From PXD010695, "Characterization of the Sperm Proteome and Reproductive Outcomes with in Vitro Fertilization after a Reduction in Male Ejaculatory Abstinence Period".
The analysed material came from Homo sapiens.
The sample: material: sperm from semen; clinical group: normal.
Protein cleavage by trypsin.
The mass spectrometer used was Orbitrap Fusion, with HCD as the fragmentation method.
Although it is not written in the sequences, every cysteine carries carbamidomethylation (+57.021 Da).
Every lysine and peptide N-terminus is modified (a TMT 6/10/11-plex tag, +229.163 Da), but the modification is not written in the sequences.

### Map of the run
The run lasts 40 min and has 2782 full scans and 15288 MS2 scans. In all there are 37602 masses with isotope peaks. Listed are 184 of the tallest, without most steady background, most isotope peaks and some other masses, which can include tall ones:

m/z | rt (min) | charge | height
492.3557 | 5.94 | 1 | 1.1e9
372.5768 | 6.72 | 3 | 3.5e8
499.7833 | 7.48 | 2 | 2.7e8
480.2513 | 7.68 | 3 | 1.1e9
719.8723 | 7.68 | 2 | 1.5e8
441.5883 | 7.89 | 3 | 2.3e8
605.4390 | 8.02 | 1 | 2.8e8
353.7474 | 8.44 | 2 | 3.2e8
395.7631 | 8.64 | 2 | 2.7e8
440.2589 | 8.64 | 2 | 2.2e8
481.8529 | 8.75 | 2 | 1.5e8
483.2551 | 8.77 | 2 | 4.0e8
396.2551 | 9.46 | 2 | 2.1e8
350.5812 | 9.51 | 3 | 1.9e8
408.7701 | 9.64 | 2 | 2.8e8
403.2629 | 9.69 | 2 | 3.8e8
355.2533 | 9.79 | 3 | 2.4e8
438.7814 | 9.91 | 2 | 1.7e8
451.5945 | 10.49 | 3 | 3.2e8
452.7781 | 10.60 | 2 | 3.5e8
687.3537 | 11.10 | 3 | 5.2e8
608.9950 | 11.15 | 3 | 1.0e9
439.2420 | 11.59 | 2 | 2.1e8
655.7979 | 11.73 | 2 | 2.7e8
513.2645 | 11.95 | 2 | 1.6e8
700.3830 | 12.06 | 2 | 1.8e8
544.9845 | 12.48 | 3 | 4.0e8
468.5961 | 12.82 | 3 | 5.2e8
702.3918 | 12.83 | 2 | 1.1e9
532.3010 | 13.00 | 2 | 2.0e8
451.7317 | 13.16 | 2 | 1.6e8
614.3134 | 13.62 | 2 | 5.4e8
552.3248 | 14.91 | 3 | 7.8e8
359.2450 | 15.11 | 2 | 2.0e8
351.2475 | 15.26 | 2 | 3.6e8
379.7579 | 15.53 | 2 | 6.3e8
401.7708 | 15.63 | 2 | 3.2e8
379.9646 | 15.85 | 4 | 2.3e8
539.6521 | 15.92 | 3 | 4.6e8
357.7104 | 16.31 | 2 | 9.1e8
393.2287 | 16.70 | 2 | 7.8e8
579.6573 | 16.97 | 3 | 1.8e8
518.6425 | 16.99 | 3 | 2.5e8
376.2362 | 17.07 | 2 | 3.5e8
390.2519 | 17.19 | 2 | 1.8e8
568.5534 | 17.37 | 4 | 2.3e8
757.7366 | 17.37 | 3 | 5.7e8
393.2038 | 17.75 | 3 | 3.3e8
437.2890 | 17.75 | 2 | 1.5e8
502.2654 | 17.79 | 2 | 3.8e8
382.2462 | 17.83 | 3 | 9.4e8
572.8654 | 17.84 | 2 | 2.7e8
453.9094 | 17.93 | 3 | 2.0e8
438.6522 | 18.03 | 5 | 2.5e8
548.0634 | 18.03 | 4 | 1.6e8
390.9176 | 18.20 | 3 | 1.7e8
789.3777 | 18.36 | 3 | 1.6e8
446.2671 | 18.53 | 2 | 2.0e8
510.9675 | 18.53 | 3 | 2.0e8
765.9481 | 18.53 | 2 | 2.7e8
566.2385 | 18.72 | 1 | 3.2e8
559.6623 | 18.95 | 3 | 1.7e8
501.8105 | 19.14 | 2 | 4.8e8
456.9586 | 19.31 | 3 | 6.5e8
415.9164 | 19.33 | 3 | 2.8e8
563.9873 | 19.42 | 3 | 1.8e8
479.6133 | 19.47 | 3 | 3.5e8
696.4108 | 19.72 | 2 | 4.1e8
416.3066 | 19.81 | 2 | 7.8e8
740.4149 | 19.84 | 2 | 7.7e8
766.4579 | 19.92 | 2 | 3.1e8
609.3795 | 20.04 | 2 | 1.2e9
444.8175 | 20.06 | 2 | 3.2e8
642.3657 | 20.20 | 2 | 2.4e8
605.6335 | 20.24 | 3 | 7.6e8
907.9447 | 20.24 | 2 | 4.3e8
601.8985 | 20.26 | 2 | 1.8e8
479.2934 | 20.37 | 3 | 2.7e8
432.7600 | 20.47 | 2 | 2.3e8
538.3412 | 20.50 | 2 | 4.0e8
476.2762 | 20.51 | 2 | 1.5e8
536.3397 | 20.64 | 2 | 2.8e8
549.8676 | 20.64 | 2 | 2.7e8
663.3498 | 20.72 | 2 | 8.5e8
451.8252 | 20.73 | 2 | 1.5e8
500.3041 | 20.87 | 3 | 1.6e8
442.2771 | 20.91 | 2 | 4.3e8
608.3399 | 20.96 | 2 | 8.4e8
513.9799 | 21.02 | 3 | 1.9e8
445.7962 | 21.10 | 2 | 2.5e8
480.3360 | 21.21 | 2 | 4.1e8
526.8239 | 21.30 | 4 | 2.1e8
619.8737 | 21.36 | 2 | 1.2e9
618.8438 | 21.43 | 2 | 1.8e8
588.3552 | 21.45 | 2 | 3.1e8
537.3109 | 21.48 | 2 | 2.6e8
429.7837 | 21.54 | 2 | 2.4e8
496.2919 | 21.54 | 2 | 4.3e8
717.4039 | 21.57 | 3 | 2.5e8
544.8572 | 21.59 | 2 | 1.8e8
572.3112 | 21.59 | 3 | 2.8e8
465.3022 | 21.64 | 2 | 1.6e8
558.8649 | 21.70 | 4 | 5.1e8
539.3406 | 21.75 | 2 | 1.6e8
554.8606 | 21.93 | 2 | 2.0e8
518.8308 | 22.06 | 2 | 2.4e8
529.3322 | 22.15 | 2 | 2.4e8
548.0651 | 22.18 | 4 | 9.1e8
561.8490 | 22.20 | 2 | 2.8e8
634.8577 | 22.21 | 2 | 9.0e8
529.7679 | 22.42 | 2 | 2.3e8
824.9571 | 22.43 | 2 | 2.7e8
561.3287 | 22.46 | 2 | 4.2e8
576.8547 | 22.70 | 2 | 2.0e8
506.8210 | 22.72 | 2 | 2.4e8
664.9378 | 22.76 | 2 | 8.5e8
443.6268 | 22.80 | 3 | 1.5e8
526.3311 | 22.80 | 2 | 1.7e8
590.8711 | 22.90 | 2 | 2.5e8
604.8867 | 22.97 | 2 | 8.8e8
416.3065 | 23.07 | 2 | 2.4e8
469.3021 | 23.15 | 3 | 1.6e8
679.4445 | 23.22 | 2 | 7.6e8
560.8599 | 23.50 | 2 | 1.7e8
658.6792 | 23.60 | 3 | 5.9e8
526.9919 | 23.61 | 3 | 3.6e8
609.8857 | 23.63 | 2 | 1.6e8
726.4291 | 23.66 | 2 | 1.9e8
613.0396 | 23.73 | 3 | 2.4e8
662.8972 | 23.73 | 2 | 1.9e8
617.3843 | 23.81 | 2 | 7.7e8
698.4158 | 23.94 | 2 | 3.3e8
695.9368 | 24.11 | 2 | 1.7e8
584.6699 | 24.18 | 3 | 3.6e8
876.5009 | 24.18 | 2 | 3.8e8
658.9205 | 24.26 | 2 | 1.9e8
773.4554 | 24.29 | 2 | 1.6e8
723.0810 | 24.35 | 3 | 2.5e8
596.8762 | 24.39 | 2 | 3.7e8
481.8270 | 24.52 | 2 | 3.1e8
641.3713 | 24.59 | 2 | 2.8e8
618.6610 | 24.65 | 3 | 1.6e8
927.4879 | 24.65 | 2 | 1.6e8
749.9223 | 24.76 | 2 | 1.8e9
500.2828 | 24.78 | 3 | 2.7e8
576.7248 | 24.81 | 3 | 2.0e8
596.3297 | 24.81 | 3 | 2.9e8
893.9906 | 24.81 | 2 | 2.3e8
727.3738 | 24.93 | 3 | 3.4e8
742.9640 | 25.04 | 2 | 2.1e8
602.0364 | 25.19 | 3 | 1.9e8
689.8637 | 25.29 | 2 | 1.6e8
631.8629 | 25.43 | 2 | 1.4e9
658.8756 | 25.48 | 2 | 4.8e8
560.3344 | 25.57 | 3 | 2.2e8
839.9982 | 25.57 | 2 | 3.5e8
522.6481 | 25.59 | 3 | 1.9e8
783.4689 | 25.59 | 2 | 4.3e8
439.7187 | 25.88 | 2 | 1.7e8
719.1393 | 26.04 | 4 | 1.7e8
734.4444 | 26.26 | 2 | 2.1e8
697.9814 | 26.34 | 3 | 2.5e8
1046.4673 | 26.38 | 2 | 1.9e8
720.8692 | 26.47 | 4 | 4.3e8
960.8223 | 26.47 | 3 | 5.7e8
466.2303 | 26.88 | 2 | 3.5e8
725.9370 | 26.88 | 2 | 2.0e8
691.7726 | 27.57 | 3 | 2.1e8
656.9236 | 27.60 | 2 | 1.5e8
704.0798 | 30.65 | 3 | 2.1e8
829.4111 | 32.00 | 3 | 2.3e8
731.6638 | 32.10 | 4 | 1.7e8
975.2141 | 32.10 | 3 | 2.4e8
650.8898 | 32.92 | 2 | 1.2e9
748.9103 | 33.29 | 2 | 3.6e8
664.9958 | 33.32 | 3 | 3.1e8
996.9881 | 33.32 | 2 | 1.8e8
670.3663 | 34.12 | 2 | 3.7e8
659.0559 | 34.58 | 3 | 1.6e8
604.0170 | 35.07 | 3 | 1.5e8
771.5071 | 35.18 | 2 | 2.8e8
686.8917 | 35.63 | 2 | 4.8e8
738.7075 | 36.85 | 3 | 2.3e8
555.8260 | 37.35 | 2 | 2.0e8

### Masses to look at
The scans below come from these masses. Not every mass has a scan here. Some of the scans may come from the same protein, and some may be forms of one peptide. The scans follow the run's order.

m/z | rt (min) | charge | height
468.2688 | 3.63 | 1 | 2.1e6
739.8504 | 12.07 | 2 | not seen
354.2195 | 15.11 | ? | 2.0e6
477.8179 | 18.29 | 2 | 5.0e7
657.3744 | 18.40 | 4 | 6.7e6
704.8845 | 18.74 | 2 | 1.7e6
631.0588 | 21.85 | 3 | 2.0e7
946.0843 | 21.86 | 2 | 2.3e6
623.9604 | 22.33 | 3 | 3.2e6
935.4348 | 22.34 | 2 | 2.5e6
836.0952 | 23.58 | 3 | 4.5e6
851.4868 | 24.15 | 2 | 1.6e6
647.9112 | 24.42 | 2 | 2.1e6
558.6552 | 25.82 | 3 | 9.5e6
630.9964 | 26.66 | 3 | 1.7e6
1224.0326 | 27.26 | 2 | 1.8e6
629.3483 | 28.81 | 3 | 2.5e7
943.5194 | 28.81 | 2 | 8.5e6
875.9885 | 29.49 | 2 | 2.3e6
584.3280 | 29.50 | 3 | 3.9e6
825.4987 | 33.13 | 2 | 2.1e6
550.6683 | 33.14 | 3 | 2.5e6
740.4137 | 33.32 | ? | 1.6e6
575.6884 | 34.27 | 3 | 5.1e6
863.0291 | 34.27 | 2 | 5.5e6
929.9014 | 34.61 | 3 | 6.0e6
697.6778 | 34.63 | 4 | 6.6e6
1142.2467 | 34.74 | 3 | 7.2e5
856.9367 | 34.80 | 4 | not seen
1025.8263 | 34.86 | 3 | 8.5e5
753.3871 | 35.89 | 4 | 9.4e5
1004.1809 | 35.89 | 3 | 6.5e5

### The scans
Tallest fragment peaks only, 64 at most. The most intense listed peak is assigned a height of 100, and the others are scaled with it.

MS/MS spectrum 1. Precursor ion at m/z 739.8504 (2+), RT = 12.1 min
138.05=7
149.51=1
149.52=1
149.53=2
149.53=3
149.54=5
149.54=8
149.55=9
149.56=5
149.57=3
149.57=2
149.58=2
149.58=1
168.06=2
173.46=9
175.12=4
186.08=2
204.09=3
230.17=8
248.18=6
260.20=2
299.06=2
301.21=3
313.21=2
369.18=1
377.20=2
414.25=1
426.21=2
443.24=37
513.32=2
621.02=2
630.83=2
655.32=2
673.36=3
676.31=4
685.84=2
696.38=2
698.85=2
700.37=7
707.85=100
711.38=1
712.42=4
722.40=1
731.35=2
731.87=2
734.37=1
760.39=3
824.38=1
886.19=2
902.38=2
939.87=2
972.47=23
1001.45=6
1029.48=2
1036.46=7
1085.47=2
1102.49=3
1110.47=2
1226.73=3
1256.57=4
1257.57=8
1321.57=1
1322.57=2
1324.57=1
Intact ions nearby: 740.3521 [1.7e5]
Suggested sequence: M[Oxidation]TVCSPDGPGGR
Est. probability: 99%
From: Tumor-associated calcium signal transducer 2 (TACSTD2, P09758)
Peak labels: 175.12 y1+ | 230.17 whole tag | 369.18 y4-NH3+ | 377.20 b1+ | 414.25 b2-CH4SO+ | 426.21 y5-NH3+ | 443.24 y5+ | 513.32 b3-CH4SO+ | 655.32 y7+ | 673.36 b4-CH4SO+ | 707.85 parent-CH4SO++ | 760.39 b5-CH4SO+ | 824.38 b5+ | 902.38 y9+ | 972.47 b7-CH4SO+ | 1001.45 y10+ | 1029.48 b8-CH4SO+ | 1036.46 b7+ | 1085.47 y11-NH3+ | 1102.49 y11+

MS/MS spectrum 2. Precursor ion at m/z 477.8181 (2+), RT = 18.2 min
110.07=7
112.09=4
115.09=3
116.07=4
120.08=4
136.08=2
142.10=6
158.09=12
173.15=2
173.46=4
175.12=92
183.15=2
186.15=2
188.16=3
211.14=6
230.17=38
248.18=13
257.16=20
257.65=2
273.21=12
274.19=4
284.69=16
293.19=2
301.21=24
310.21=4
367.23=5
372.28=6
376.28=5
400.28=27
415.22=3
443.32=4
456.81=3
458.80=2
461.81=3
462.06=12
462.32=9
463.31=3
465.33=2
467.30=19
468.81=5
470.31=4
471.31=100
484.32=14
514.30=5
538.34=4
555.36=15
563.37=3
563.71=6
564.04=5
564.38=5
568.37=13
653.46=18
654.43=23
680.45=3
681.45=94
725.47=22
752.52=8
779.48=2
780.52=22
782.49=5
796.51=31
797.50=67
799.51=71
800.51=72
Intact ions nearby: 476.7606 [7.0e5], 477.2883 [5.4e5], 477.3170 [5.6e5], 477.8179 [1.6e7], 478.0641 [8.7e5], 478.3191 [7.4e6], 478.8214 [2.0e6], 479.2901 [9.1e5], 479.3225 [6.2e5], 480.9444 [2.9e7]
Suggested sequence: AVAPLVR
Est. probability: 99%
From: Outer dynein arm-docking complex subunit 2 (ODAD2, Q5T2S8)
Peak labels: 112.09 immonium R-NH3 | 158.09 y1-NH3+ | 175.12 y1+ | 183.15 internal-PL-CO | 211.14 internal-PL | 230.17 whole tag | 257.16 y2-NH3+ | 273.21 a1+ | 274.19 y2+ | 301.21 b1+ | 310.21 internal-PLV | 372.28 a2+ | 400.28 b2+ | 443.32 a3+ | 467.30 y4-NH3+ | 468.81 parent-H2O++ | 471.31 b3+ | 484.32 y4+ | 538.34 y5-NH3+ | 555.36 y5+ | 568.37 b4+ | 653.46 a5+ | 654.43 y6+ | 681.45 b5+ | 752.52 a6+ | 780.52 b6+

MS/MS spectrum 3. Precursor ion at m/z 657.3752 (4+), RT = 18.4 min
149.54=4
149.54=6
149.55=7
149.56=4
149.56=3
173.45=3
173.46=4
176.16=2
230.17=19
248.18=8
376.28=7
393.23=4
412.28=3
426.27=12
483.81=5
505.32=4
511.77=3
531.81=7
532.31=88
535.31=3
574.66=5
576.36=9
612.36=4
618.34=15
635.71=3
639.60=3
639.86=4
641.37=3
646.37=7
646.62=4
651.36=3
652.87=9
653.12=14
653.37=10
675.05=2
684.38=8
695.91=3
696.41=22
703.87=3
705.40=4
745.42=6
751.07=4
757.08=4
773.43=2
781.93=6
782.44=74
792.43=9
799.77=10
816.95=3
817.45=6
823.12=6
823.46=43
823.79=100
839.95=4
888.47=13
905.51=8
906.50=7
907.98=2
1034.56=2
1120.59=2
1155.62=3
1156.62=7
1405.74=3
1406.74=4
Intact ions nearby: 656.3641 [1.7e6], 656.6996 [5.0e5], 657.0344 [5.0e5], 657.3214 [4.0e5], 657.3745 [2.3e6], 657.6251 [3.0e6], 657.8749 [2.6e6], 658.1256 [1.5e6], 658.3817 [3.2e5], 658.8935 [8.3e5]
Suggested sequence: YTKPN[Deamidated]GDKELSEAEK
Est. probability: 99%
From: Protein O-GlcNAcase (OGA, O60502)
Peak labels: 230.17 whole tag | 376.28 y1+ | 393.23 b1+ | 426.27 b3++ | 505.32 y2+ | 532.31 b5++ | 574.66 b9+++ | 576.36 y3+ | 612.36 b10+++ | 618.34 b7++ | 641.37 b11+++ | 652.87 parent-H2O++++ | 653.12 parent-NH3++++ | 653.37 parent-NH3++++ isotope | 684.38 b12+++ | 696.41 y8++ | 705.40 y4+ | 745.42 y14+++ | 751.07 b14+++ | 773.43 y10-H2O++ | 782.44 y10++ | 792.43 y5+ | 839.95 y11++ | 888.47 y12++ | 905.51 y6+ | 1034.56 y7+

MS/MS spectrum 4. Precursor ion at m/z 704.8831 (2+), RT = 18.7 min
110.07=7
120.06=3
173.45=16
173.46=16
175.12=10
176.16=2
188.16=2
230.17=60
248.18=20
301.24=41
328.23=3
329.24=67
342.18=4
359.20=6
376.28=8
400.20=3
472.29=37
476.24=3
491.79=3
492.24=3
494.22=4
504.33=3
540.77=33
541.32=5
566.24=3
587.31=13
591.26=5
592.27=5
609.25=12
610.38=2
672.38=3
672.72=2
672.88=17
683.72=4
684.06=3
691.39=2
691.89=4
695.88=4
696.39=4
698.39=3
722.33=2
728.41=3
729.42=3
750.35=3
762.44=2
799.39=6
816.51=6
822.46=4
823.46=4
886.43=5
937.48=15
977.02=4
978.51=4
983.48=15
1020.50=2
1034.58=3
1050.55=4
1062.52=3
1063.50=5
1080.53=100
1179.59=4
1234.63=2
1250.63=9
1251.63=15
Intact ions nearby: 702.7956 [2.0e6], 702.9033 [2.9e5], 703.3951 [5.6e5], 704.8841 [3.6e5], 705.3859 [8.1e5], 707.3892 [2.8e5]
Suggested sequence: VPPSPDDLPSR
Est. probability: 99%
From: Synaptotagmin-like protein 1 (SYTL1, Q8IYJ3)
Peak labels: 175.12 y1+ | 230.17 whole tag | 301.24 a1+ | 329.24 b1+ | 342.18 y3-NH3+ | 359.20 y3+ | 400.20 y7++ | 472.29 y4+ | 492.24 y9++ | 494.22 internal-PPSPD | 540.77 y10++ | 587.31 y5+ | 609.25 internal-PPSPDD | 610.38 b4+ | 695.88 parent-H2O++ | 799.39 y7+ | 822.46 b6+ | 886.43 y8+ | 937.48 b7+ | 983.48 y9+ | 1062.52 y10-H2O+ | 1063.50 y10-NH3+ | 1080.53 y10+

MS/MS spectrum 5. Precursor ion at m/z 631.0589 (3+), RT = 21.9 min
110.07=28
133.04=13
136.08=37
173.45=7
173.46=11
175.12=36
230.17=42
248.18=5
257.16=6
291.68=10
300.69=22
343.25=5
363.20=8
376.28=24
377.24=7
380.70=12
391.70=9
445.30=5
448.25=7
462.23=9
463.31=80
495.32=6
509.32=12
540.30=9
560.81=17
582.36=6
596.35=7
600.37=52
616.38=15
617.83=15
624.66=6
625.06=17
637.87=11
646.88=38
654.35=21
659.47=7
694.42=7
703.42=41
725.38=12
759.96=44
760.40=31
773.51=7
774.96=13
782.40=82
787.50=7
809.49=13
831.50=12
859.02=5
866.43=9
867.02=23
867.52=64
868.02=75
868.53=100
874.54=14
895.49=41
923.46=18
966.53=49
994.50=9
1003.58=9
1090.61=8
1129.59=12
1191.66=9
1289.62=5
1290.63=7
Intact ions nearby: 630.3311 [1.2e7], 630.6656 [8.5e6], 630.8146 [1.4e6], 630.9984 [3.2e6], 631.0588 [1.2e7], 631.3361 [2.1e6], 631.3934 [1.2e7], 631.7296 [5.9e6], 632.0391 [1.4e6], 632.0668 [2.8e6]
Suggested sequence: LKTSESSTILVVR
Est. probability: 99%
From: Sperm protein associated with the nucleus on the X chromosome C (SPANXC, Q9NY87) (or a close relative)
Peak labels: 175.12 y1+ | 230.17 whole tag | 257.16 y2-NH3+ | 343.25 b1+ | 509.32 b5++ | 596.35 b7++ | 625.06 parent-H2O+++ | 637.87 b8-H2O++ | 646.88 b8++ | 694.42 b9-H2O++ | 703.42 b9++ | 759.96 b10++ | 774.96 y12++ | 787.50 y7+ | 809.49 b11++ | 874.54 y8+ | 1003.58 y9+ | 1090.61 y10+ | 1191.66 y11+
Further peaks fit a co-eluting peptide: FYNAGLAYCHSK, charge 3, m/z 630.33; its peaks: 376.28 y1+ | 463.31 y2+ | 540.30 b2+ | 600.37 y3+ | 654.35 b3+ | 725.38 b4+ | 760.40 y4+ | 782.40 b5+ | 895.49 b6+ | 923.46 y5+ | 966.53 b7+ | 994.50 y6+ | 1129.59 b8+ | 1289.62 b9+

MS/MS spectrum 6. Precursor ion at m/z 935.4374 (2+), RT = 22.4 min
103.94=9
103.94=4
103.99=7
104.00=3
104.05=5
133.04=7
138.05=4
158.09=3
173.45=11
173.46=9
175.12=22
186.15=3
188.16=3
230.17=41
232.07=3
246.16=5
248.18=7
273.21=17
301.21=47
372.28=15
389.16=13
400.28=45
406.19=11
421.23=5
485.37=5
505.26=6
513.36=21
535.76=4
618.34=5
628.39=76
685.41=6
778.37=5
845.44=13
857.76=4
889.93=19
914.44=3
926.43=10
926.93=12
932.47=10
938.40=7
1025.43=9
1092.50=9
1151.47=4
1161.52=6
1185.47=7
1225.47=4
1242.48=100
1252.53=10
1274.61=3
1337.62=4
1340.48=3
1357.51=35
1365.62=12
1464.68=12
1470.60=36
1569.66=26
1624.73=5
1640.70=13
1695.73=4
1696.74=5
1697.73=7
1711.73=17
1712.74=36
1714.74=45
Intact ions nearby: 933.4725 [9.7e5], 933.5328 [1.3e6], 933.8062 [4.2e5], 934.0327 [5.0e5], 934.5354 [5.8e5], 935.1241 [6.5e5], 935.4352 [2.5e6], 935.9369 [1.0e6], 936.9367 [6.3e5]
Suggested sequence: AVLDGCSCCLVCAR
Est. probability: 99%
From: CCN family member 3 (CCN3, P48745)
Peak labels: 133.04 immonium C(cam) | 158.09 y1-NH3+ | 175.12 y1+ | 230.17 whole tag | 232.07 internal-CA | 246.16 y2+ | 273.21 a1+ | 301.21 b1+ | 372.28 a2+ | 389.16 y3-NH3+ | 400.28 b2+ | 406.19 y3+ | 485.37 a3+ | 505.26 y4+ | 513.36 b3+ | 618.34 y5+ | 628.39 b4+ | 685.41 b5+ | 778.37 y6+ | 845.44 b6+ | 926.43 parent-H2O++ | 926.93 parent-H2O++ isotope | 932.47 b7+ | 938.40 y7+ | 1025.43 y8+ | 1092.50 b8+ | 1185.47 y9+ | 1225.47 y10-NH3+ | 1242.48 y10+ | 1252.53 b9+ | 1337.62 a10+ | 1340.48 y11-NH3+ | 1357.51 y11+ | 1365.62 b10+ | 1464.68 b11+ | 1470.60 y12+ | 1569.66 y13+ | 1624.73 b12+

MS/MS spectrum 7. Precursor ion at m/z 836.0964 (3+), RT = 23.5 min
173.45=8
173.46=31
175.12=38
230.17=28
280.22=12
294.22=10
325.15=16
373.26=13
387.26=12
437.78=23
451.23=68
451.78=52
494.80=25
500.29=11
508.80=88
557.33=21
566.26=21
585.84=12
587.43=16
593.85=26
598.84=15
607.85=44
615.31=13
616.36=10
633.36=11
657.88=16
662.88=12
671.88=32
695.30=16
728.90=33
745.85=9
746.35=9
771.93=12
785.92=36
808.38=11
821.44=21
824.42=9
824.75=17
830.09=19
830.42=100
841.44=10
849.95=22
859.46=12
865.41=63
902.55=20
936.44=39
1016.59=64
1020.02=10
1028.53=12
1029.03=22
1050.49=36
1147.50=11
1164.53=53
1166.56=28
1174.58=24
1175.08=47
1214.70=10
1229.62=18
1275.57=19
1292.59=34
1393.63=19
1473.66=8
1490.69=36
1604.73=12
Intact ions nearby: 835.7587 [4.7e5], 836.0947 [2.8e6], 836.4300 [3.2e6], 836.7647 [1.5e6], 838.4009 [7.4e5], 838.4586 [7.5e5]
Suggested sequence: KWENPTQNNAGLEDFER
Est. probability: 99%
From: cAMP-dependent protein kinase catalytic subunit beta (PRKACB, P22694)
Peak labels: 175.12 y1+ | 230.17 whole tag | 294.22 b1++ | 387.26 b2++ | 451.23 y3+ | 451.78 b3++ | 500.29 b4-NH3++ | 508.80 b4++ | 557.33 b5++ | 566.26 y4+ | 587.43 b1+ | 598.84 b6-H2O++ | 607.85 b6++ | 662.88 b7-H2O++ | 671.88 b7++ | 695.30 y5+ | 728.90 b8++ | 745.85 y13++ | 746.35 y13++ isotope | 785.92 b9++ | 808.38 y6+ | 821.44 b10++ | 830.09 parent-H2O+++ | 830.42 parent-NH3+++ | 841.44 b11-NH3++ | 849.95 b11++ | 865.41 y7+ | 902.55 b3+ | 936.44 y8+ | 1016.59 b4+ | 1020.02 b14-NH3++ | 1028.53 b14++ | 1029.03 b14++ isotope | 1050.49 y9+ | 1147.50 y10-NH3+ | 1164.53 y10+ | 1214.70 b6+ | 1275.57 y11-NH3+ | 1292.59 y11+ | 1393.63 y12+ | 1473.66 y13-NH3+ | 1490.69 y13+ | 1604.73 y14+

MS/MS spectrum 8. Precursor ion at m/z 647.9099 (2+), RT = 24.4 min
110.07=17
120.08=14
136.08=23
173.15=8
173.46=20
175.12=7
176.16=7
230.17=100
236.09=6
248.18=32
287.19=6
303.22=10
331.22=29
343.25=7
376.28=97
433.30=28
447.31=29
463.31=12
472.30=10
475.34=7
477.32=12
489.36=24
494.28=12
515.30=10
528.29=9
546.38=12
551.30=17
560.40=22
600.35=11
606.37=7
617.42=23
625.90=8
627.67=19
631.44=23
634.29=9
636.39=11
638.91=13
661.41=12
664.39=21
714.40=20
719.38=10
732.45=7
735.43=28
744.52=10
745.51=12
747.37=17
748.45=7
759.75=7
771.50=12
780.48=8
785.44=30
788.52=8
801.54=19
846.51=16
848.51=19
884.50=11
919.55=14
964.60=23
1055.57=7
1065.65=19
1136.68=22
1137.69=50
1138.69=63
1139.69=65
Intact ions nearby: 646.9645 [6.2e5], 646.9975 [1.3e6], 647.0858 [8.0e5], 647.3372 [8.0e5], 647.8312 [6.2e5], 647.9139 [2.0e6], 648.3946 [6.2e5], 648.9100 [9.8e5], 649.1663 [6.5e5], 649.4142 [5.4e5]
Suggested sequence: TYGLALAK
Est. probability: 99%
From: Transketolase-like protein 2 (TKTL2, Q9H0I9)
Peak labels: 136.08 immonium Y | 230.17 whole tag | 303.22 a1+ | 331.22 b1+ | 376.28 y1+ | 447.31 y2+ | 494.28 b2+ | 551.30 b3+ | 560.40 y3+ | 631.44 y4+ | 638.91 parent-H2O++ | 664.39 b4+ | 735.43 b5+ | 744.52 y5+ | 801.54 y6+ | 848.51 b6+ | 919.55 b7+ | 964.60 y7+

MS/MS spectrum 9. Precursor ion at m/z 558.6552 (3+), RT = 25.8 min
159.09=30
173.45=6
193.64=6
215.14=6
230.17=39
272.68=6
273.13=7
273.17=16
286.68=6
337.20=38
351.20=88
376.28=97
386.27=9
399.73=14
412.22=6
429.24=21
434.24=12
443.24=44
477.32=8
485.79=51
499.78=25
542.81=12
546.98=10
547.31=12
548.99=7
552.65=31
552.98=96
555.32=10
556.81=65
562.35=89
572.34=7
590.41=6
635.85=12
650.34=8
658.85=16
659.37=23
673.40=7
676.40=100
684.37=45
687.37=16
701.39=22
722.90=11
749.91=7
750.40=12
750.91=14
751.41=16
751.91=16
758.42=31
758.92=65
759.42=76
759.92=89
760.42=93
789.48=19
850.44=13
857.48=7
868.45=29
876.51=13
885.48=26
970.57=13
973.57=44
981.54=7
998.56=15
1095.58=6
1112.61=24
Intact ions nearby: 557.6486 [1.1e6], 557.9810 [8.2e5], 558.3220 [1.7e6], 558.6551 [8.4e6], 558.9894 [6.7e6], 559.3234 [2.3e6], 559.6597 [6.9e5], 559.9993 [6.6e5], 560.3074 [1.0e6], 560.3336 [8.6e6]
Suggested sequence: RWEPSLNWK
Est. probability: 99%
From: Outer dynein arm-docking complex subunit 2 (ODAD2, Q5T2S8)
Peak labels: 159.09 immonium W | 193.64 b1++ | 230.17 whole tag | 273.17 y2-NH3++ | 286.68 b2++ | 351.20 b3++ | 376.28 y1+ | 386.27 b1+ | 399.73 b4++ | 412.22 internal-PSLN | 434.24 b5-H2O++ | 443.24 b5++ | 499.78 b6++ | 542.81 y7-H2O++ | 552.65 parent-H2O+++ | 552.98 parent-NH3+++ | 555.32 b2-NH3+ | 556.81 b7++ | 562.35 y2+ | 635.85 y8-H2O++ | 659.37 y3-NH3+ | 673.40 a3+ | 676.40 y3+ | 684.37 b3-NH3+ | 701.39 b3+ | 789.48 y4+ | 857.48 a5+ | 868.45 b5-NH3+ | 876.51 y5+ | 885.48 b5+ | 970.57 a6+ | 973.57 y6+ | 981.54 b6-NH3+ | 998.56 b6+ | 1095.58 b7-NH3+ | 1112.61 b7+

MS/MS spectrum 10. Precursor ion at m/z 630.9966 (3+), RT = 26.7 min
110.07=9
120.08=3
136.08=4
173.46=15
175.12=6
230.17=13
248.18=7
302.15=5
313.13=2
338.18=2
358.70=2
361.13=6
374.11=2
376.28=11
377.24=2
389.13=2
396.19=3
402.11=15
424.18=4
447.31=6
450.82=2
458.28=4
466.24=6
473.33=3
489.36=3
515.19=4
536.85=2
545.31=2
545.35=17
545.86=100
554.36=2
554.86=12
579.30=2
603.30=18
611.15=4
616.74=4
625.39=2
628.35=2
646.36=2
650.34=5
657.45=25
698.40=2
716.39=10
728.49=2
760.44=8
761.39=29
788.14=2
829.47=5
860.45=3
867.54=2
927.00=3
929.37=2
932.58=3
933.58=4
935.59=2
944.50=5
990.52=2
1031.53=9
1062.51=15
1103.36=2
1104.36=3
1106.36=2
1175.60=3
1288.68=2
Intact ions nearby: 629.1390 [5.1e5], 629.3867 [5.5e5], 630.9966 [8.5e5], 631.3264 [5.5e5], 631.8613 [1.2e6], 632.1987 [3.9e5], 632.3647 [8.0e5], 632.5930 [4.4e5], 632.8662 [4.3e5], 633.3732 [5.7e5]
Suggested sequence: VESTDVSDLLHQYR
Est. probability: 99%
From: Proteasome subunit beta type-8 (PSMB8, P28062)
Peak labels: 110.07 immonium H | 136.08 immonium Y | 175.12 y1+ | 230.17 whole tag | 302.15 y4++ | 338.18 y2+ | 358.70 y5++ | 458.28 b2+ | 466.24 y3+ | 545.31 b3+ | 603.30 y4+ | 628.35 b4-H2O+ | 646.36 b4+ | 716.39 y5+ | 761.39 b5+ | 829.47 y6+ | 860.45 b6+ | 944.50 y7+ | 1031.53 y8+ | 1062.51 b8+ | 1175.60 b9+ | 1288.68 b10+

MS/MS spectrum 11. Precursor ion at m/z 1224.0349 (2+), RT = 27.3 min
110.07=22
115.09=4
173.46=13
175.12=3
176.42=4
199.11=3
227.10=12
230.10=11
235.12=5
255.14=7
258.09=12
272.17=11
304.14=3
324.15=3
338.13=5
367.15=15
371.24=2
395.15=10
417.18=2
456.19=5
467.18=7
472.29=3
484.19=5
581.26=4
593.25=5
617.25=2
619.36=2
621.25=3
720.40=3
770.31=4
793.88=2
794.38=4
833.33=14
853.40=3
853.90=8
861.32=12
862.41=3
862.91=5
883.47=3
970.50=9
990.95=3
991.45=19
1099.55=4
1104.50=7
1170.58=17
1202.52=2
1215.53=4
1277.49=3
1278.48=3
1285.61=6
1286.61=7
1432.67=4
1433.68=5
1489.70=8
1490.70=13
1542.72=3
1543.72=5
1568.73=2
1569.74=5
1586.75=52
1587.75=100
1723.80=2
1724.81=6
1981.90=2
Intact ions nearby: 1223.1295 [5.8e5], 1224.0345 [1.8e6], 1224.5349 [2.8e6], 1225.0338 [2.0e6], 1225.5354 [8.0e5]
Suggested sequence: none found

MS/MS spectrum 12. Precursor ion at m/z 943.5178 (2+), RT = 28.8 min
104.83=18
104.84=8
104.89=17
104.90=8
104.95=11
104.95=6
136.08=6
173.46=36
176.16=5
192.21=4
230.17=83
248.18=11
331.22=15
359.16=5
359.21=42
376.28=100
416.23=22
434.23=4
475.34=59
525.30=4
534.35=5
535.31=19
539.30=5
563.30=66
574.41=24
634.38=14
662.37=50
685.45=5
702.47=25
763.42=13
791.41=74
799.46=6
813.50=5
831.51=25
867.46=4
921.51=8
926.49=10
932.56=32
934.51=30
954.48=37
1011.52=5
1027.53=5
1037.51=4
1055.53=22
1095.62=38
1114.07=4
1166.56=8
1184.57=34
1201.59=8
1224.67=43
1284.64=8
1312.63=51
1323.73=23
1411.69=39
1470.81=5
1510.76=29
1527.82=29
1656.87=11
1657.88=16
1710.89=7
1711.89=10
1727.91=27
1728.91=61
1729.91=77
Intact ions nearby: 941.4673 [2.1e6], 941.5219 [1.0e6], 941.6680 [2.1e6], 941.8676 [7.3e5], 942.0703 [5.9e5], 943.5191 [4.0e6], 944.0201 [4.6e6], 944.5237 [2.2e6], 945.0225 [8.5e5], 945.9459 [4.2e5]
Suggested sequence: EGFVEYTEQVVK
Est. probability: 99%
From: Importin-5 (IPO5, O00410) (or a close relative)
Peak labels: 136.08 immonium Y | 230.17 whole tag | 331.22 a1+ | 359.16 internal-TEQ | 359.21 b1+ | 376.28 y1+ | 416.23 b2+ | 475.34 y2+ | 535.31 a3+ | 563.30 b3+ | 574.41 y3+ | 634.38 a4+ | 662.37 b4+ | 685.45 y4-NH3+ | 702.47 y4+ | 763.42 a5+ | 791.41 b5+ | 813.50 y5-H2O+ | 831.51 y5+ | 926.49 a6+ | 932.56 y6+ | 934.51 parent-H2O++ | 954.48 b6+ | 1027.53 a7+ | 1037.51 b7-H2O+ | 1055.53 b7+ | 1095.62 y7+ | 1166.56 b8-H2O+ | 1184.57 b8+ | 1224.67 y8+ | 1284.64 a9+ | 1312.63 b9+ | 1323.73 y9+ | 1411.69 b10+ | 1470.81 y10+ | 1510.76 b11+ | 1527.82 y11+

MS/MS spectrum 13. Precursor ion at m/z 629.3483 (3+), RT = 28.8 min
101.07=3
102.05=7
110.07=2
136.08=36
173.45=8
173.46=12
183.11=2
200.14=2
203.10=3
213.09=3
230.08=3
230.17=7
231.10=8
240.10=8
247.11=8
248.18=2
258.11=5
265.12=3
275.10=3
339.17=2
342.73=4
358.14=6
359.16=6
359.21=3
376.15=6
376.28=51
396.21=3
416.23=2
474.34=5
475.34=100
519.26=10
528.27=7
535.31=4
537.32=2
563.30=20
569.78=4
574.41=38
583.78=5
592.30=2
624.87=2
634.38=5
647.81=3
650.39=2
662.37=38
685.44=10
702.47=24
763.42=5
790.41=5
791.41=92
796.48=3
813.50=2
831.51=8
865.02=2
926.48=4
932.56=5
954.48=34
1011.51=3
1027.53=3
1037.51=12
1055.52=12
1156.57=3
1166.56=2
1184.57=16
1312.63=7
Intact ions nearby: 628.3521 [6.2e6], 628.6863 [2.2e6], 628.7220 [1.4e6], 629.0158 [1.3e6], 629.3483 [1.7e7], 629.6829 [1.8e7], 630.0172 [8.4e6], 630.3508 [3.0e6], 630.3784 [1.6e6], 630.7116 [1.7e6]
The same neutral mass as scan 12, in a different charge state and at about the same time. Shared peaks include that scan's b8+, b9+, y1+, y2+, y3+, y4+, y5+ and y6+.
Suggested sequence: EGFVEYTEQVVK
Est. probability: 99%
From: Importin-5 (IPO5, O00410) (or a close relative)
Peak labels: 101.07 immonium Q | 102.05 immonium E | 136.08 immonium Y | 203.10 internal-TE-CO | 213.09 internal-TE-H2O | 230.17 whole tag | 231.10 internal-TE | 240.10 internal-EQ-H2O | 247.11 internal-YT-H2O | 258.11 internal-EQ | 265.12 internal-YT | 359.16 internal-TEQ | 359.21 b1+ | 376.28 y1+ | 416.23 b2+ | 475.34 y2+ | 535.31 a3+ | 563.30 b3+ | 574.41 y3+ | 634.38 a4+ | 662.37 b4+ | 685.44 y4-NH3+ | 702.47 y4+ | 763.42 a5+ | 791.41 b5+ | 813.50 y5-H2O+ | 831.51 y5+ | 926.48 a6+ | 932.56 y6+ | 954.48 b6+ | 1027.53 a7+ | 1037.51 b7-H2O+ | 1055.52 b7+ | 1156.57 a8+ | 1166.56 b8-H2O+ | 1184.57 b8+ | 1312.63 b9+

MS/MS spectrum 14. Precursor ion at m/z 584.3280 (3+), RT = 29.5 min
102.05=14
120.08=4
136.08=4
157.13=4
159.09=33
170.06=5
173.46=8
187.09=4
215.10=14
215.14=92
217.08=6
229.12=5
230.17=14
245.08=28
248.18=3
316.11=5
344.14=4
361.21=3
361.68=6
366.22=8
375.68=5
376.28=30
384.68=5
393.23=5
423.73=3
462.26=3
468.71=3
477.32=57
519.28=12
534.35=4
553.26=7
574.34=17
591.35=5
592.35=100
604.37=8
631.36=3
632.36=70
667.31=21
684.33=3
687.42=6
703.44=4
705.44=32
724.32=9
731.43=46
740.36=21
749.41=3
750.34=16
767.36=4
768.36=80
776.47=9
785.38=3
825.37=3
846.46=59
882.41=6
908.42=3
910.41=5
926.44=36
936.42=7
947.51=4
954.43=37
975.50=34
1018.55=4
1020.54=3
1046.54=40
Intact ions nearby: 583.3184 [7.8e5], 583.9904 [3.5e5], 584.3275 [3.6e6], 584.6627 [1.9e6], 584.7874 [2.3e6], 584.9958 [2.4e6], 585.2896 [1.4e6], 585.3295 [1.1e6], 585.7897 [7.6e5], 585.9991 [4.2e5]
Suggested sequence: MTGLVDEAIDTK
Est. probability: 99%
From: Vinculin (VCL, P18206)
Peak labels: 102.05 immonium E | 215.10 internal-VD | 217.08 internal-DT | 229.12 internal-ID | 230.17 whole tag | 245.08 internal-DE | 316.11 internal-DEA | 344.14 internal-VDE | 361.21 b1+ | 376.28 y1+ | 462.26 b2+ | 477.32 y2+ | 519.28 b3+ | 574.34 y3-H2O+ | 592.35 y3+ | 604.37 a4+ | 632.36 b4+ | 687.42 y4-H2O+ | 703.44 a5+ | 705.44 y4+ | 731.43 b5+ | 776.47 y5+ | 846.46 b6+ | 947.51 a7+ | 975.50 b7+ | 1018.55 a8+ | 1020.54 y7+ | 1046.54 b8+

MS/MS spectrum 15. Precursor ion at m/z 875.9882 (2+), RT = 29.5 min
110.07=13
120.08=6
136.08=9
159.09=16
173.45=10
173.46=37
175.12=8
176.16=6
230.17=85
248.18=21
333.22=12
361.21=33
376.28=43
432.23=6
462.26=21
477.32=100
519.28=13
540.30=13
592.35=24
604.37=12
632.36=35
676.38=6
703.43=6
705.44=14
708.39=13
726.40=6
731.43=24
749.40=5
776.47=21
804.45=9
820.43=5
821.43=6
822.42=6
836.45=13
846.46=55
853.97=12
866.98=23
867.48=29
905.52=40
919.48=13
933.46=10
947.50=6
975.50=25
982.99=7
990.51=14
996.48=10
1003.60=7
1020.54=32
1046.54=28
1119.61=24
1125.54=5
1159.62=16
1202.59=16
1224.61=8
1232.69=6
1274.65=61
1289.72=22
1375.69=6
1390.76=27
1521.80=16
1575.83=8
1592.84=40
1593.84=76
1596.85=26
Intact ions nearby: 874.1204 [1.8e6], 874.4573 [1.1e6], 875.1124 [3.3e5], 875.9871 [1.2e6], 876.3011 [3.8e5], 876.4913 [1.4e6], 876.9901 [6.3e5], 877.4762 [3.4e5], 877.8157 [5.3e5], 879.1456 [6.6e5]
Same neutral mass as scan 14, at another charge and at about the same time. Recurring here: scan 14's b7+, b8+, y1+, y2+, y3+, y4+, y5+ and y7+.
Suggested sequence: MTGLVDEAIDTK
Est. probability: 99%
From: Vinculin (VCL, P18206)
Peak labels: 230.17 whole tag | 333.22 a1+ | 361.21 b1+ | 376.28 y1+ | 462.26 b2+ | 477.32 y2+ | 519.28 b3+ | 592.35 y3+ | 604.37 a4+ | 632.36 b4+ | 703.43 a5+ | 705.44 y4+ | 731.43 b5+ | 776.47 y5+ | 846.46 b6+ | 866.98 parent-H2O++ | 867.48 parent-H2O++ isotope | 905.52 y6+ | 947.50 a7+ | 975.50 b7+ | 1020.54 y7+ | 1046.54 b8+ | 1119.61 y8+ | 1159.62 b9+ | 1232.69 y9+ | 1274.65 b10+ | 1289.72 y10+ | 1375.69 b11+ | 1390.76 y11+

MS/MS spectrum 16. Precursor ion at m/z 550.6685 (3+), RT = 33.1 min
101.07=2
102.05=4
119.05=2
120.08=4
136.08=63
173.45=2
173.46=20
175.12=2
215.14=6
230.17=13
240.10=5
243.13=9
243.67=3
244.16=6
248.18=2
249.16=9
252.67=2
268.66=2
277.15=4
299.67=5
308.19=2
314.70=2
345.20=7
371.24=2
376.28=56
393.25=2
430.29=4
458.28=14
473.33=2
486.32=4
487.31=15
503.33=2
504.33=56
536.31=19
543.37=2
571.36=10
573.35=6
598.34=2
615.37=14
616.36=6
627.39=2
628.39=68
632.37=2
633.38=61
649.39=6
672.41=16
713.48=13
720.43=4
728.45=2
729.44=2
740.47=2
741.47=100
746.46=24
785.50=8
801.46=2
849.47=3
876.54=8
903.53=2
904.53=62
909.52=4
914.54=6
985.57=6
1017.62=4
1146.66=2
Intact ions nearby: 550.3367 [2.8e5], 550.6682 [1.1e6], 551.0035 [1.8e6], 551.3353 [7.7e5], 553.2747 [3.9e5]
Suggested sequence: DIIGLYLEQK
Est. probability: 99%
From: Sterile alpha motif domain-containing protein 15 (SAMD15, Q9P1V8)
Peak labels: 101.07 immonium Q | 102.05 immonium E | 136.08 immonium Y | 215.14 internal-LE-CO | 230.17 whole tag | 243.13 internal-LE | 244.16 y2-NH3++ | 249.16 internal-LY-CO | 252.67 y2++ | 277.15 internal-LY | 308.19 y3-H2O++ | 345.20 b1+ | 376.28 y1+ | 430.29 a2+ | 458.28 b2+ | 486.32 y2-H2O+ | 487.31 y2-NH3+ | 504.33 y2+ | 543.37 a3+ | 571.36 b3+ | 615.37 y3-H2O+ | 628.39 b4+ | 633.38 y3+ | 713.48 a5+ | 728.45 y4-H2O+ | 741.47 b5+ | 746.46 y4+ | 876.54 a6+ | 904.53 b6+ | 909.52 y5+ | 1017.62 b7+ | 1146.66 b8+

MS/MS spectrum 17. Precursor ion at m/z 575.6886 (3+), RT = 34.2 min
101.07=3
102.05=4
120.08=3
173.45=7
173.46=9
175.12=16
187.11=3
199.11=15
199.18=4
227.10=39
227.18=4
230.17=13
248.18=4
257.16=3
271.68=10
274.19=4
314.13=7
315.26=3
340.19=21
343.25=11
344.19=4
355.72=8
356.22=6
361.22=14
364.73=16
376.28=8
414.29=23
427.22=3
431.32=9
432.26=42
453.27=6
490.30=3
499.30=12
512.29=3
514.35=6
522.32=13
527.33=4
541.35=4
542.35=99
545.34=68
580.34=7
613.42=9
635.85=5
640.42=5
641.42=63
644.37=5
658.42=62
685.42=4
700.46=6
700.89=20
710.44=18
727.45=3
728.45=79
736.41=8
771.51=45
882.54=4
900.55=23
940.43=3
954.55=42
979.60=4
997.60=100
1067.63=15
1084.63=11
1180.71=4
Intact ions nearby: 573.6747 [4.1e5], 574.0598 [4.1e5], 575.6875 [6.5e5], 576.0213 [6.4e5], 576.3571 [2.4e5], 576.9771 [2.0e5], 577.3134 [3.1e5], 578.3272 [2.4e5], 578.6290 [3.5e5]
Suggested sequence: LAQVSPELLLASVR
Est. probability: 99%
From: Exportin-T (XPOT, O43592)
Peak labels: 101.07 immonium Q | 102.05 immonium E | 175.12 y1+ | 187.11 internal-VS | 199.11 internal-PE-CO | 199.18 internal-LL-CO | 227.10 internal-PE | 227.18 internal-LL | 230.17 whole tag | 257.16 y2-NH3+ | 274.19 y2+ | 314.13 internal-SPE | 315.26 a1+ | 340.19 internal-PEL | 343.25 b1+ | 344.19 y3-NH3+ | 356.22 internal-ELL | 361.22 y3+ | 414.29 b2+ | 427.22 internal-SPEL | 432.26 y4+ | 453.27 internal-PELL | 490.30 y9-H2O++ | 499.30 y9++ | 514.35 a3+ | 527.33 y5-H2O+ | 542.35 b3+ | 545.34 y5+ | 613.42 a4+ | 640.42 y6-H2O+ | 641.42 b4+ | 658.42 y6+ | 700.46 a5+ | 710.44 b5-H2O+ | 728.45 b5+ | 771.51 y7+ | 882.54 y8-H2O+ | 900.55 y8+ | 954.55 b7+ | 979.60 y9-H2O+ | 997.60 y9+ | 1067.63 b8+ | 1084.63 y10+ | 1180.71 b9+

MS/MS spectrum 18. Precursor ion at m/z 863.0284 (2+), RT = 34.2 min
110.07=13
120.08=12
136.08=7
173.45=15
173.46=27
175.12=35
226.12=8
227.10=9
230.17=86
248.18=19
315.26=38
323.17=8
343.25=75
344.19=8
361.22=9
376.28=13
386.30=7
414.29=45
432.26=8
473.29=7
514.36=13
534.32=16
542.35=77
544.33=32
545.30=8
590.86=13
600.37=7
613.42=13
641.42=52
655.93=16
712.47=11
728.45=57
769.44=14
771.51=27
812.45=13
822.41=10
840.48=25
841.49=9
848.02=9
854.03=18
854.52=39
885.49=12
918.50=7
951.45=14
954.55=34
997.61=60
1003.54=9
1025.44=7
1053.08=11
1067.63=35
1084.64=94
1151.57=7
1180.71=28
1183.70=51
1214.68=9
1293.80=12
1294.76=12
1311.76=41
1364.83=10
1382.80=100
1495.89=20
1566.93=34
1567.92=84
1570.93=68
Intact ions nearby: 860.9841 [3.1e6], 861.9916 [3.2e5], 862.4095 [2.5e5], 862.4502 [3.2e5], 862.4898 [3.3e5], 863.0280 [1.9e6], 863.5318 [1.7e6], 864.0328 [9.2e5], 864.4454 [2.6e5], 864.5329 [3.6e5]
The same neutral mass as scan 17, in a different charge state and at about the same time. Recurring here: that scan's b8+, b9+, y1+, y3+, y4+, y7+, y9+ and y10+.
Suggested sequence: LAQVSPELLLASVR
Est. probability: 99%
From: Exportin-T (XPOT, O43592)
Peak labels: 175.12 y1+ | 227.10 internal-PE | 230.17 whole tag | 315.26 a1+ | 343.25 b1+ | 344.19 y3-NH3+ | 361.22 y3+ | 386.30 a2+ | 414.29 b2+ | 432.26 y4+ | 514.36 a3+ | 542.35 b3+ | 613.42 a4+ | 641.42 b4+ | 728.45 b5+ | 771.51 y7+ | 854.03 parent-H2O++ | 954.55 b7+ | 997.61 y9+ | 1067.63 b8+ | 1084.64 y10+ | 1180.71 b9+ | 1183.70 y11+ | 1293.80 b10+ | 1311.76 y12+ | 1364.83 b11+ | 1382.80 y13+

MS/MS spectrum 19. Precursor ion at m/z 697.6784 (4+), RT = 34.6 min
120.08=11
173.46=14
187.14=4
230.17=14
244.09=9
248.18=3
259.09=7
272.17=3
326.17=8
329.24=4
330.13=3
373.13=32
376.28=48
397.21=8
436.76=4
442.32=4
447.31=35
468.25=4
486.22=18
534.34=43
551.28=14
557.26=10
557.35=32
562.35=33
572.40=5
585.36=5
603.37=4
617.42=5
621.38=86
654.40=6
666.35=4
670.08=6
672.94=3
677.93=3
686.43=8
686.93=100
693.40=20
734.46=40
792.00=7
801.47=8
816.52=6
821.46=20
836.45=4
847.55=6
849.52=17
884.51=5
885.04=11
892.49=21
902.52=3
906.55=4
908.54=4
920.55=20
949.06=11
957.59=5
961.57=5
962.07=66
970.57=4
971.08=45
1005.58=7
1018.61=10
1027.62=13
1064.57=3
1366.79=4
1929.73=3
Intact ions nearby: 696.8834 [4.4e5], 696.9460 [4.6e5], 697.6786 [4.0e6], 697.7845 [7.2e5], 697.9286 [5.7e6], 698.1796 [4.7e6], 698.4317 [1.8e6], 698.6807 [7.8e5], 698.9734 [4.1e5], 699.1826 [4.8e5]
Suggested sequence: VIDPFTIKPLDAATIISSAK
Est. probability: 99%
From: Transketolase-like protein 2 (TKTL2, Q9H0I9)
Peak labels: 120.08 immonium F | 230.17 whole tag | 326.17 internal-IDP | 329.24 b1+ | 376.28 y1+ | 397.21 internal-PLDA | 442.32 b2+ | 447.31 y2+ | 468.25 internal-PLDAA | 534.34 y3+ | 557.35 b3+ | 572.40 internal-TIK | 603.37 y4-H2O+ | 621.38 y4+ | 654.40 b4+ | 677.93 b8-H2O++ | 686.93 b8++ | 734.46 y5+ | 792.00 b10++ | 801.47 b5+ | 816.52 internal-PFTIK | 847.55 y6+ | 849.52 b11++ | 884.51 b6-H2O+ | 885.04 b12++ | 902.52 b6+ | 920.55 b13++ | 962.07 b14-H2O++ | 971.08 b14++ | 1018.61 b15-H2O++ | 1027.62 b15++

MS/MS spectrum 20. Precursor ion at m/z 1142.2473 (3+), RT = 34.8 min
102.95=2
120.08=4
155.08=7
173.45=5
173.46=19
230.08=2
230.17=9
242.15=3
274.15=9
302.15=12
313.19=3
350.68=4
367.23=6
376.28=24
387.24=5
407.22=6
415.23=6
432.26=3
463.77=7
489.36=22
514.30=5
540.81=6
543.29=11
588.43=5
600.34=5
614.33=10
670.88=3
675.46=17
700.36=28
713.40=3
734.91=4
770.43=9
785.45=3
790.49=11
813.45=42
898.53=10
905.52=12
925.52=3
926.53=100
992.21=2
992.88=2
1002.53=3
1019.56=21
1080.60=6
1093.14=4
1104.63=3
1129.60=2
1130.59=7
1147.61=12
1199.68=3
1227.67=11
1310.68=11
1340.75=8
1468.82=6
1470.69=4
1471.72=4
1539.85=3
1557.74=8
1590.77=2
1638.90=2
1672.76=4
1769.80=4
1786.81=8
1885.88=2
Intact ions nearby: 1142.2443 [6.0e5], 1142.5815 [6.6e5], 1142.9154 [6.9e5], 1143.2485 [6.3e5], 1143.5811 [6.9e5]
Suggested sequence: HFADLLPGFLQAVNDSCYQNDDSVLK
Est. probability: 99%
From: Importin-5 (IPO5, O00410)
Peak labels: 120.08 immonium F | 155.08 internal-PG | 230.08 internal-ND | 230.17 whole tag | 242.15 internal-LQ | 302.15 internal-PGF | 313.19 internal-LQA | 350.68 b4++ | 367.23 b1+ | 376.28 y1+ | 387.24 y5-NH3++ | 407.22 b5++ | 415.23 internal-LPGF | 463.77 b6++ | 489.36 y2+ | 514.30 b2+ | 540.81 b8++ | 543.29 internal-PGFLQ | 588.43 y3+ | 614.33 b9++ | 670.88 b10++ | 675.46 y4+ | 700.36 b4+ | 734.91 b11++ | 770.43 b12++ | 785.45 a5+ | 790.49 y5+ | 813.45 b5+ | 898.53 a6+ | 905.52 y6+ | 926.53 b6+ | 1002.53 y7-NH3+ | 1019.56 y7+ | 1080.60 b8+ | 1129.60 y8-H2O+ | 1130.59 y8-NH3+ | 1147.61 y8+ | 1199.68 a9+ | 1227.67 b9+ | 1310.68 y9+ | 1340.75 b10+ | 1468.82 b11+ | 1539.85 b12+ | 1557.74 y11+ | 1672.76 y12+ | 1769.80 y13-NH3+ | 1786.81 y13+ | 1885.88 y14+

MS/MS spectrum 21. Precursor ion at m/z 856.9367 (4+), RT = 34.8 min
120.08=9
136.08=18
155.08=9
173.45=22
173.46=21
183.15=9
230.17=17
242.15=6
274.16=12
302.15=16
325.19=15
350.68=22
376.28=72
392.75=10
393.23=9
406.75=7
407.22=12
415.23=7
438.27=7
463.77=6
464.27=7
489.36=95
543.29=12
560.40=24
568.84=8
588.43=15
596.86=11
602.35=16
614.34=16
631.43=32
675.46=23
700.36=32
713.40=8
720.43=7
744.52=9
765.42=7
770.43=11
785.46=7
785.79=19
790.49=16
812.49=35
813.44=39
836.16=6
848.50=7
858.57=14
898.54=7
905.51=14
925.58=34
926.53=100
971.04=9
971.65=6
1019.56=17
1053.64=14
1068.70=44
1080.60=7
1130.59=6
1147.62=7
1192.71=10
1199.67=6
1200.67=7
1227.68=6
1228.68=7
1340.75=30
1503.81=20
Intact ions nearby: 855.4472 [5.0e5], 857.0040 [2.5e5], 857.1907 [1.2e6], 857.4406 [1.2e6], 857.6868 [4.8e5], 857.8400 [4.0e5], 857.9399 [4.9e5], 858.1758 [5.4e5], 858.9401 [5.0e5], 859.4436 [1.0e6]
The same neutral mass as scan 20, in a different charge state and at about the same time. The peaks in common include scan 20's y1+, y2+, y3+, y4+, y5+, y6+, y7+ and y8+.
Suggested sequence: HFADLLPGFLQAVNDSCYQNDDSVLK
Est. probability: 99%
From: Importin-5 (IPO5, O00410)
Peak labels: 120.08 immonium F | 136.08 immonium Y | 155.08 internal-PG | 230.17 whole tag | 242.15 internal-LQ | 302.15 internal-PGF | 350.68 b4++ | 376.28 y1+ | 407.22 b5++ | 415.23 internal-LPGF | 463.77 b6++ | 464.27 b6++ isotope | 489.36 y2+ | 543.29 internal-PGFLQ | 588.43 y3+ | 614.34 b9++ | 675.46 y4+ | 700.36 b4+ | 770.43 b12++ | 785.46 a5+ | 790.49 y5+ | 813.44 b5+ | 898.54 a6+ | 905.51 y6+ | 926.53 b6+ | 1019.56 y7+ | 1080.60 b8+ | 1130.59 y8-NH3+ | 1147.62 y8+ | 1199.67 a9+ | 1200.67 a9+ isotope | 1227.68 b9+ | 1228.68 b9+ isotope | 1340.75 b10+
Further peaks fit a co-eluting peptide: VLCPIIQTADYPINLAAIK, charge 3, m/z 857.84; its peaks: 560.40 y3+ | 602.35 b3+ | 631.43 y4+ | 744.52 y5+ | 812.49 b5+ | 925.58 b6+ | 971.65 y7+ | 1053.64 b7+ | 1068.70 y8+ | 1503.81 b11+

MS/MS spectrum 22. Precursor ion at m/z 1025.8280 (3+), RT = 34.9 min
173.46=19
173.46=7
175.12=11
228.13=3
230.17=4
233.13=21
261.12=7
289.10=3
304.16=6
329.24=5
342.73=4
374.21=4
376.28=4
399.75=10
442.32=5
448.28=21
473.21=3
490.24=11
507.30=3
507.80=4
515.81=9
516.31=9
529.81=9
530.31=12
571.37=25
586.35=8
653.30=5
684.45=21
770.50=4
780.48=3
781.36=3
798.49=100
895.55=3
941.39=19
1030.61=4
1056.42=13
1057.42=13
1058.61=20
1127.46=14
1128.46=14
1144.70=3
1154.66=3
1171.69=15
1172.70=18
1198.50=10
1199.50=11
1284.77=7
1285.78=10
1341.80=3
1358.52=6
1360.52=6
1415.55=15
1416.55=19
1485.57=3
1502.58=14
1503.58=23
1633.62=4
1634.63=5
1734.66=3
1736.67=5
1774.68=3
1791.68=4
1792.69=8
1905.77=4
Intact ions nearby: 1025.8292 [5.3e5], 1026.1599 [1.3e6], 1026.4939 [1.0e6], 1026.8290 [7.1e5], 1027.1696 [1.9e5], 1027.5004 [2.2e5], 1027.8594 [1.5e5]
Suggested sequence: VIEINPYLLGTMSGCAADCQYWER
Est. probability: 99%
From: Proteasome subunit beta type-8 (PSMB8, P28062)
Peak labels: 175.12 y1+ | 228.13 internal-IN | 230.17 whole tag | 233.13 internal-PY-CO | 261.12 internal-PY | 289.10 internal-CQ | 304.16 y2+ | 329.24 b1+ | 374.21 internal-PYL | 442.32 b2+ | 473.21 y3-NH3+ | 490.24 y3+ | 571.37 b3+ | 653.30 y4+ | 684.45 b4+ | 770.50 a5+ | 780.48 b5-H2O+ | 781.36 y5+ | 798.49 b5+ | 895.55 b6+ | 941.39 y6+ | 1030.61 a7+ | 1056.42 y7+ | 1057.42 y7+ isotope | 1058.61 b7+ | 1127.46 y8+ | 1128.46 y8+ isotope | 1154.66 b8-NH3+ | 1171.69 b8+ | 1172.70 b8+ isotope | 1198.50 y9+ | 1199.50 y9+ isotope | 1284.77 b9+ | 1285.78 b9+ isotope | 1341.80 b10+ | 1358.52 y10+ | 1415.55 y11+ | 1416.55 y11+ isotope | 1502.58 y12+ | 1503.58 y12+ isotope | 1633.62 y13+ | 1634.63 y13+ isotope | 1734.66 y14+ | 1791.68 y15+ | 1792.69 y15+ isotope

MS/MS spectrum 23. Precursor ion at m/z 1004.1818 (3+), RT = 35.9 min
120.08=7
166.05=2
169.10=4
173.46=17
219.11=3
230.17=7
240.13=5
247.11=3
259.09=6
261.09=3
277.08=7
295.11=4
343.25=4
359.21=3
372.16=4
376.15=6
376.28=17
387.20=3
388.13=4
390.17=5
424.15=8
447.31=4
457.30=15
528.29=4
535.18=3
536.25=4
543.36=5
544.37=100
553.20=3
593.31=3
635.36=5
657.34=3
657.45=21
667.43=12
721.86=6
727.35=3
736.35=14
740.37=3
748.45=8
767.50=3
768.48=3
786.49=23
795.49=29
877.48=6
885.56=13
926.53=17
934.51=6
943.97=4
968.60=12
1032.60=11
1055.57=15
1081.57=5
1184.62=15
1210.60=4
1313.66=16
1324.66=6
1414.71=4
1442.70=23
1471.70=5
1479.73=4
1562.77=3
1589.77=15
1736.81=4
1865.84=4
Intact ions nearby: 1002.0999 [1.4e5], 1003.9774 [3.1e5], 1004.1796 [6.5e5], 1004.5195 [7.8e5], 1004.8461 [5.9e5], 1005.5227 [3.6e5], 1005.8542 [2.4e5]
Suggested sequence: INPLQMEEEEFM[Oxidation]EIM[Oxidation]VEIPAK
Est. probability: 99%
From: Sperm protein associated with the nucleus on the X chromosome C (SPANXC, Q9NY87) (or a close relative)
Peak labels: 120.08 immonium F | 169.10 internal-PA | 219.11 internal-M[Oxidation]V-CO | 230.17 whole tag | 247.11 internal-M[Oxidation]V | 259.09 internal-EE | 261.09 internal-ME | 277.08 internal-M[Oxidation]E | 295.11 internal-FM[Oxidation] | 343.25 b1+ | 372.16 internal-M[Oxidation]EI-H2O | 376.15 internal-M[Oxidation]VE | 376.28 y1+ | 388.13 internal-EEE | 390.17 internal-M[Oxidation]EI | 424.15 internal-EFM[Oxidation] | 447.31 y2+ | 457.30 b2+ | 544.37 y3+ | 553.20 internal-EEFM[Oxidation] | 657.45 y4+ | 667.43 b4+ | 767.50 a5+ | 768.48 y5-H2O+ | 786.49 y5+ | 795.49 b5+ | 885.56 y6+ | 926.53 b6+ | 968.60 y7-CH4SO+ | 1032.60 y7+ | 1055.57 b7+ | 1184.62 b8+ | 1313.66 b9+ | 1414.71 a10+ | 1442.70 b10+ | 1589.77 b11+ | 1736.81 b12+ | 1865.84 b13+

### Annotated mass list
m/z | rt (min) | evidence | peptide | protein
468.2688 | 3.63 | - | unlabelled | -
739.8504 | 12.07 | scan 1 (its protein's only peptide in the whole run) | M[Oxidation]TVCSPDGPGGR | TACSTD2 (rests on one peptide)
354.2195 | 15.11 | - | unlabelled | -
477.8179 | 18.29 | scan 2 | AVAPLVR | ODAD2
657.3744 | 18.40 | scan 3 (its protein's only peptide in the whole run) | YTKPN[Deamidated]GDKELSEAEK | OGA (rests on one peptide)
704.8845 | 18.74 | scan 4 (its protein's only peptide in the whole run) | VPPSPDDLPSR | SYTL1 (rests on one peptide)
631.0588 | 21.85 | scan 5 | LKTSESSTILVVR | SPANXC (or a close relative)
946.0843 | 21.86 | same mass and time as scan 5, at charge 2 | LKTSESSTILVVR | SPANXC (or a close relative)
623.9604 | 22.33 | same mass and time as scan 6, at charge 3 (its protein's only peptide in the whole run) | AVLDGCSCCLVCAR | CCN3 (rests on one peptide)
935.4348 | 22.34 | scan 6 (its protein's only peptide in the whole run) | AVLDGCSCCLVCAR | CCN3 (rests on one peptide)
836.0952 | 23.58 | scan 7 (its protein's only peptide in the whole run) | KWENPTQNNAGLEDFER | PRKACB (rests on one peptide)
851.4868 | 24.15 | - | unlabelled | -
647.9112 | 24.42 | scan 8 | TYGLALAK | TKTL2
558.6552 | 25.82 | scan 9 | RWEPSLNWK | ODAD2
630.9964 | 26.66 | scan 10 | VESTDVSDLLHQYR | PSMB8
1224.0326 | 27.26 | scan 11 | unlabelled | -
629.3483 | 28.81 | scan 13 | EGFVEYTEQVVK | IPO5 (or a close relative)
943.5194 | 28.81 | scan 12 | EGFVEYTEQVVK | IPO5 (or a close relative)
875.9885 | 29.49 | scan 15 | MTGLVDEAIDTK | VCL
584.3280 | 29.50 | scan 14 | MTGLVDEAIDTK | VCL
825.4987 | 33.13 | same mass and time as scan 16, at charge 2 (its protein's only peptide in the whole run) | DIIGLYLEQK | SAMD15 (rests on one peptide)
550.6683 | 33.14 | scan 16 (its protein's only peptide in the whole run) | DIIGLYLEQK | SAMD15 (rests on one peptide)
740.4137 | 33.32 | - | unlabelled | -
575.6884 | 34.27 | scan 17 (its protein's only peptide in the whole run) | LAQVSPELLLASVR | XPOT (rests on one peptide)
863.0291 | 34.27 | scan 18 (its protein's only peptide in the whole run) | LAQVSPELLLASVR | XPOT (rests on one peptide)
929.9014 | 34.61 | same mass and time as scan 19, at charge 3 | VIDPFTIKPLDAATIISSAK | TKTL2
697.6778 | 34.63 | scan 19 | VIDPFTIKPLDAATIISSAK | TKTL2
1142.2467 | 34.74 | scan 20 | HFADLLPGFLQAVNDSCYQNDDSVLK | IPO5
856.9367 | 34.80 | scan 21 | HFADLLPGFLQAVNDSCYQNDDSVLK | IPO5
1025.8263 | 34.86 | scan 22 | VIEINPYLLGTMSGCAADCQYWER | PSMB8
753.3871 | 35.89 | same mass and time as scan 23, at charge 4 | INPLQMEEEEFM[Oxidation]EIM[Oxidation]VEIPAK | SPANXC (or a close relative)
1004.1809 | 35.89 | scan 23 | INPLQMEEEEFM[Oxidation]EIM[Oxidation]VEIPAK | SPANXC (or a close relative)

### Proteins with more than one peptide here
- Scans 2 and 9: 2 peptides of Outer dynein arm-docking complex subunit 2 (ODAD2, Q5T2S8). These scans cover residues 366-374 and 964-970 of its 1044 residues.
- Scans 5 and 23: 2 peptides of Sperm protein associated with the nucleus on the X chromosome C (SPANXC, Q9NY87). These scans cover residues 42-54 and 77-97 of its 97 residues. Each could also come from a close relative.
- Scans 8 and 19: 2 peptides of Transketolase-like protein 2 (TKTL2, Q9H0I9). These scans cover residues 324-331 and 535-554 of its 626 residues.
- Scans 10 and 22: 2 peptides of Proteasome subunit beta type-8 (PSMB8, P28062). These scans cover residues 106-129 and 259-272 of its 276 residues.
- Scans 12, 13, 20 and 21: 2 peptides of Importin-5 (IPO5, O00410). These scans cover residues 213-238 and 694-705 of its 1097 residues. 1 of the peptides could also come from a close relative.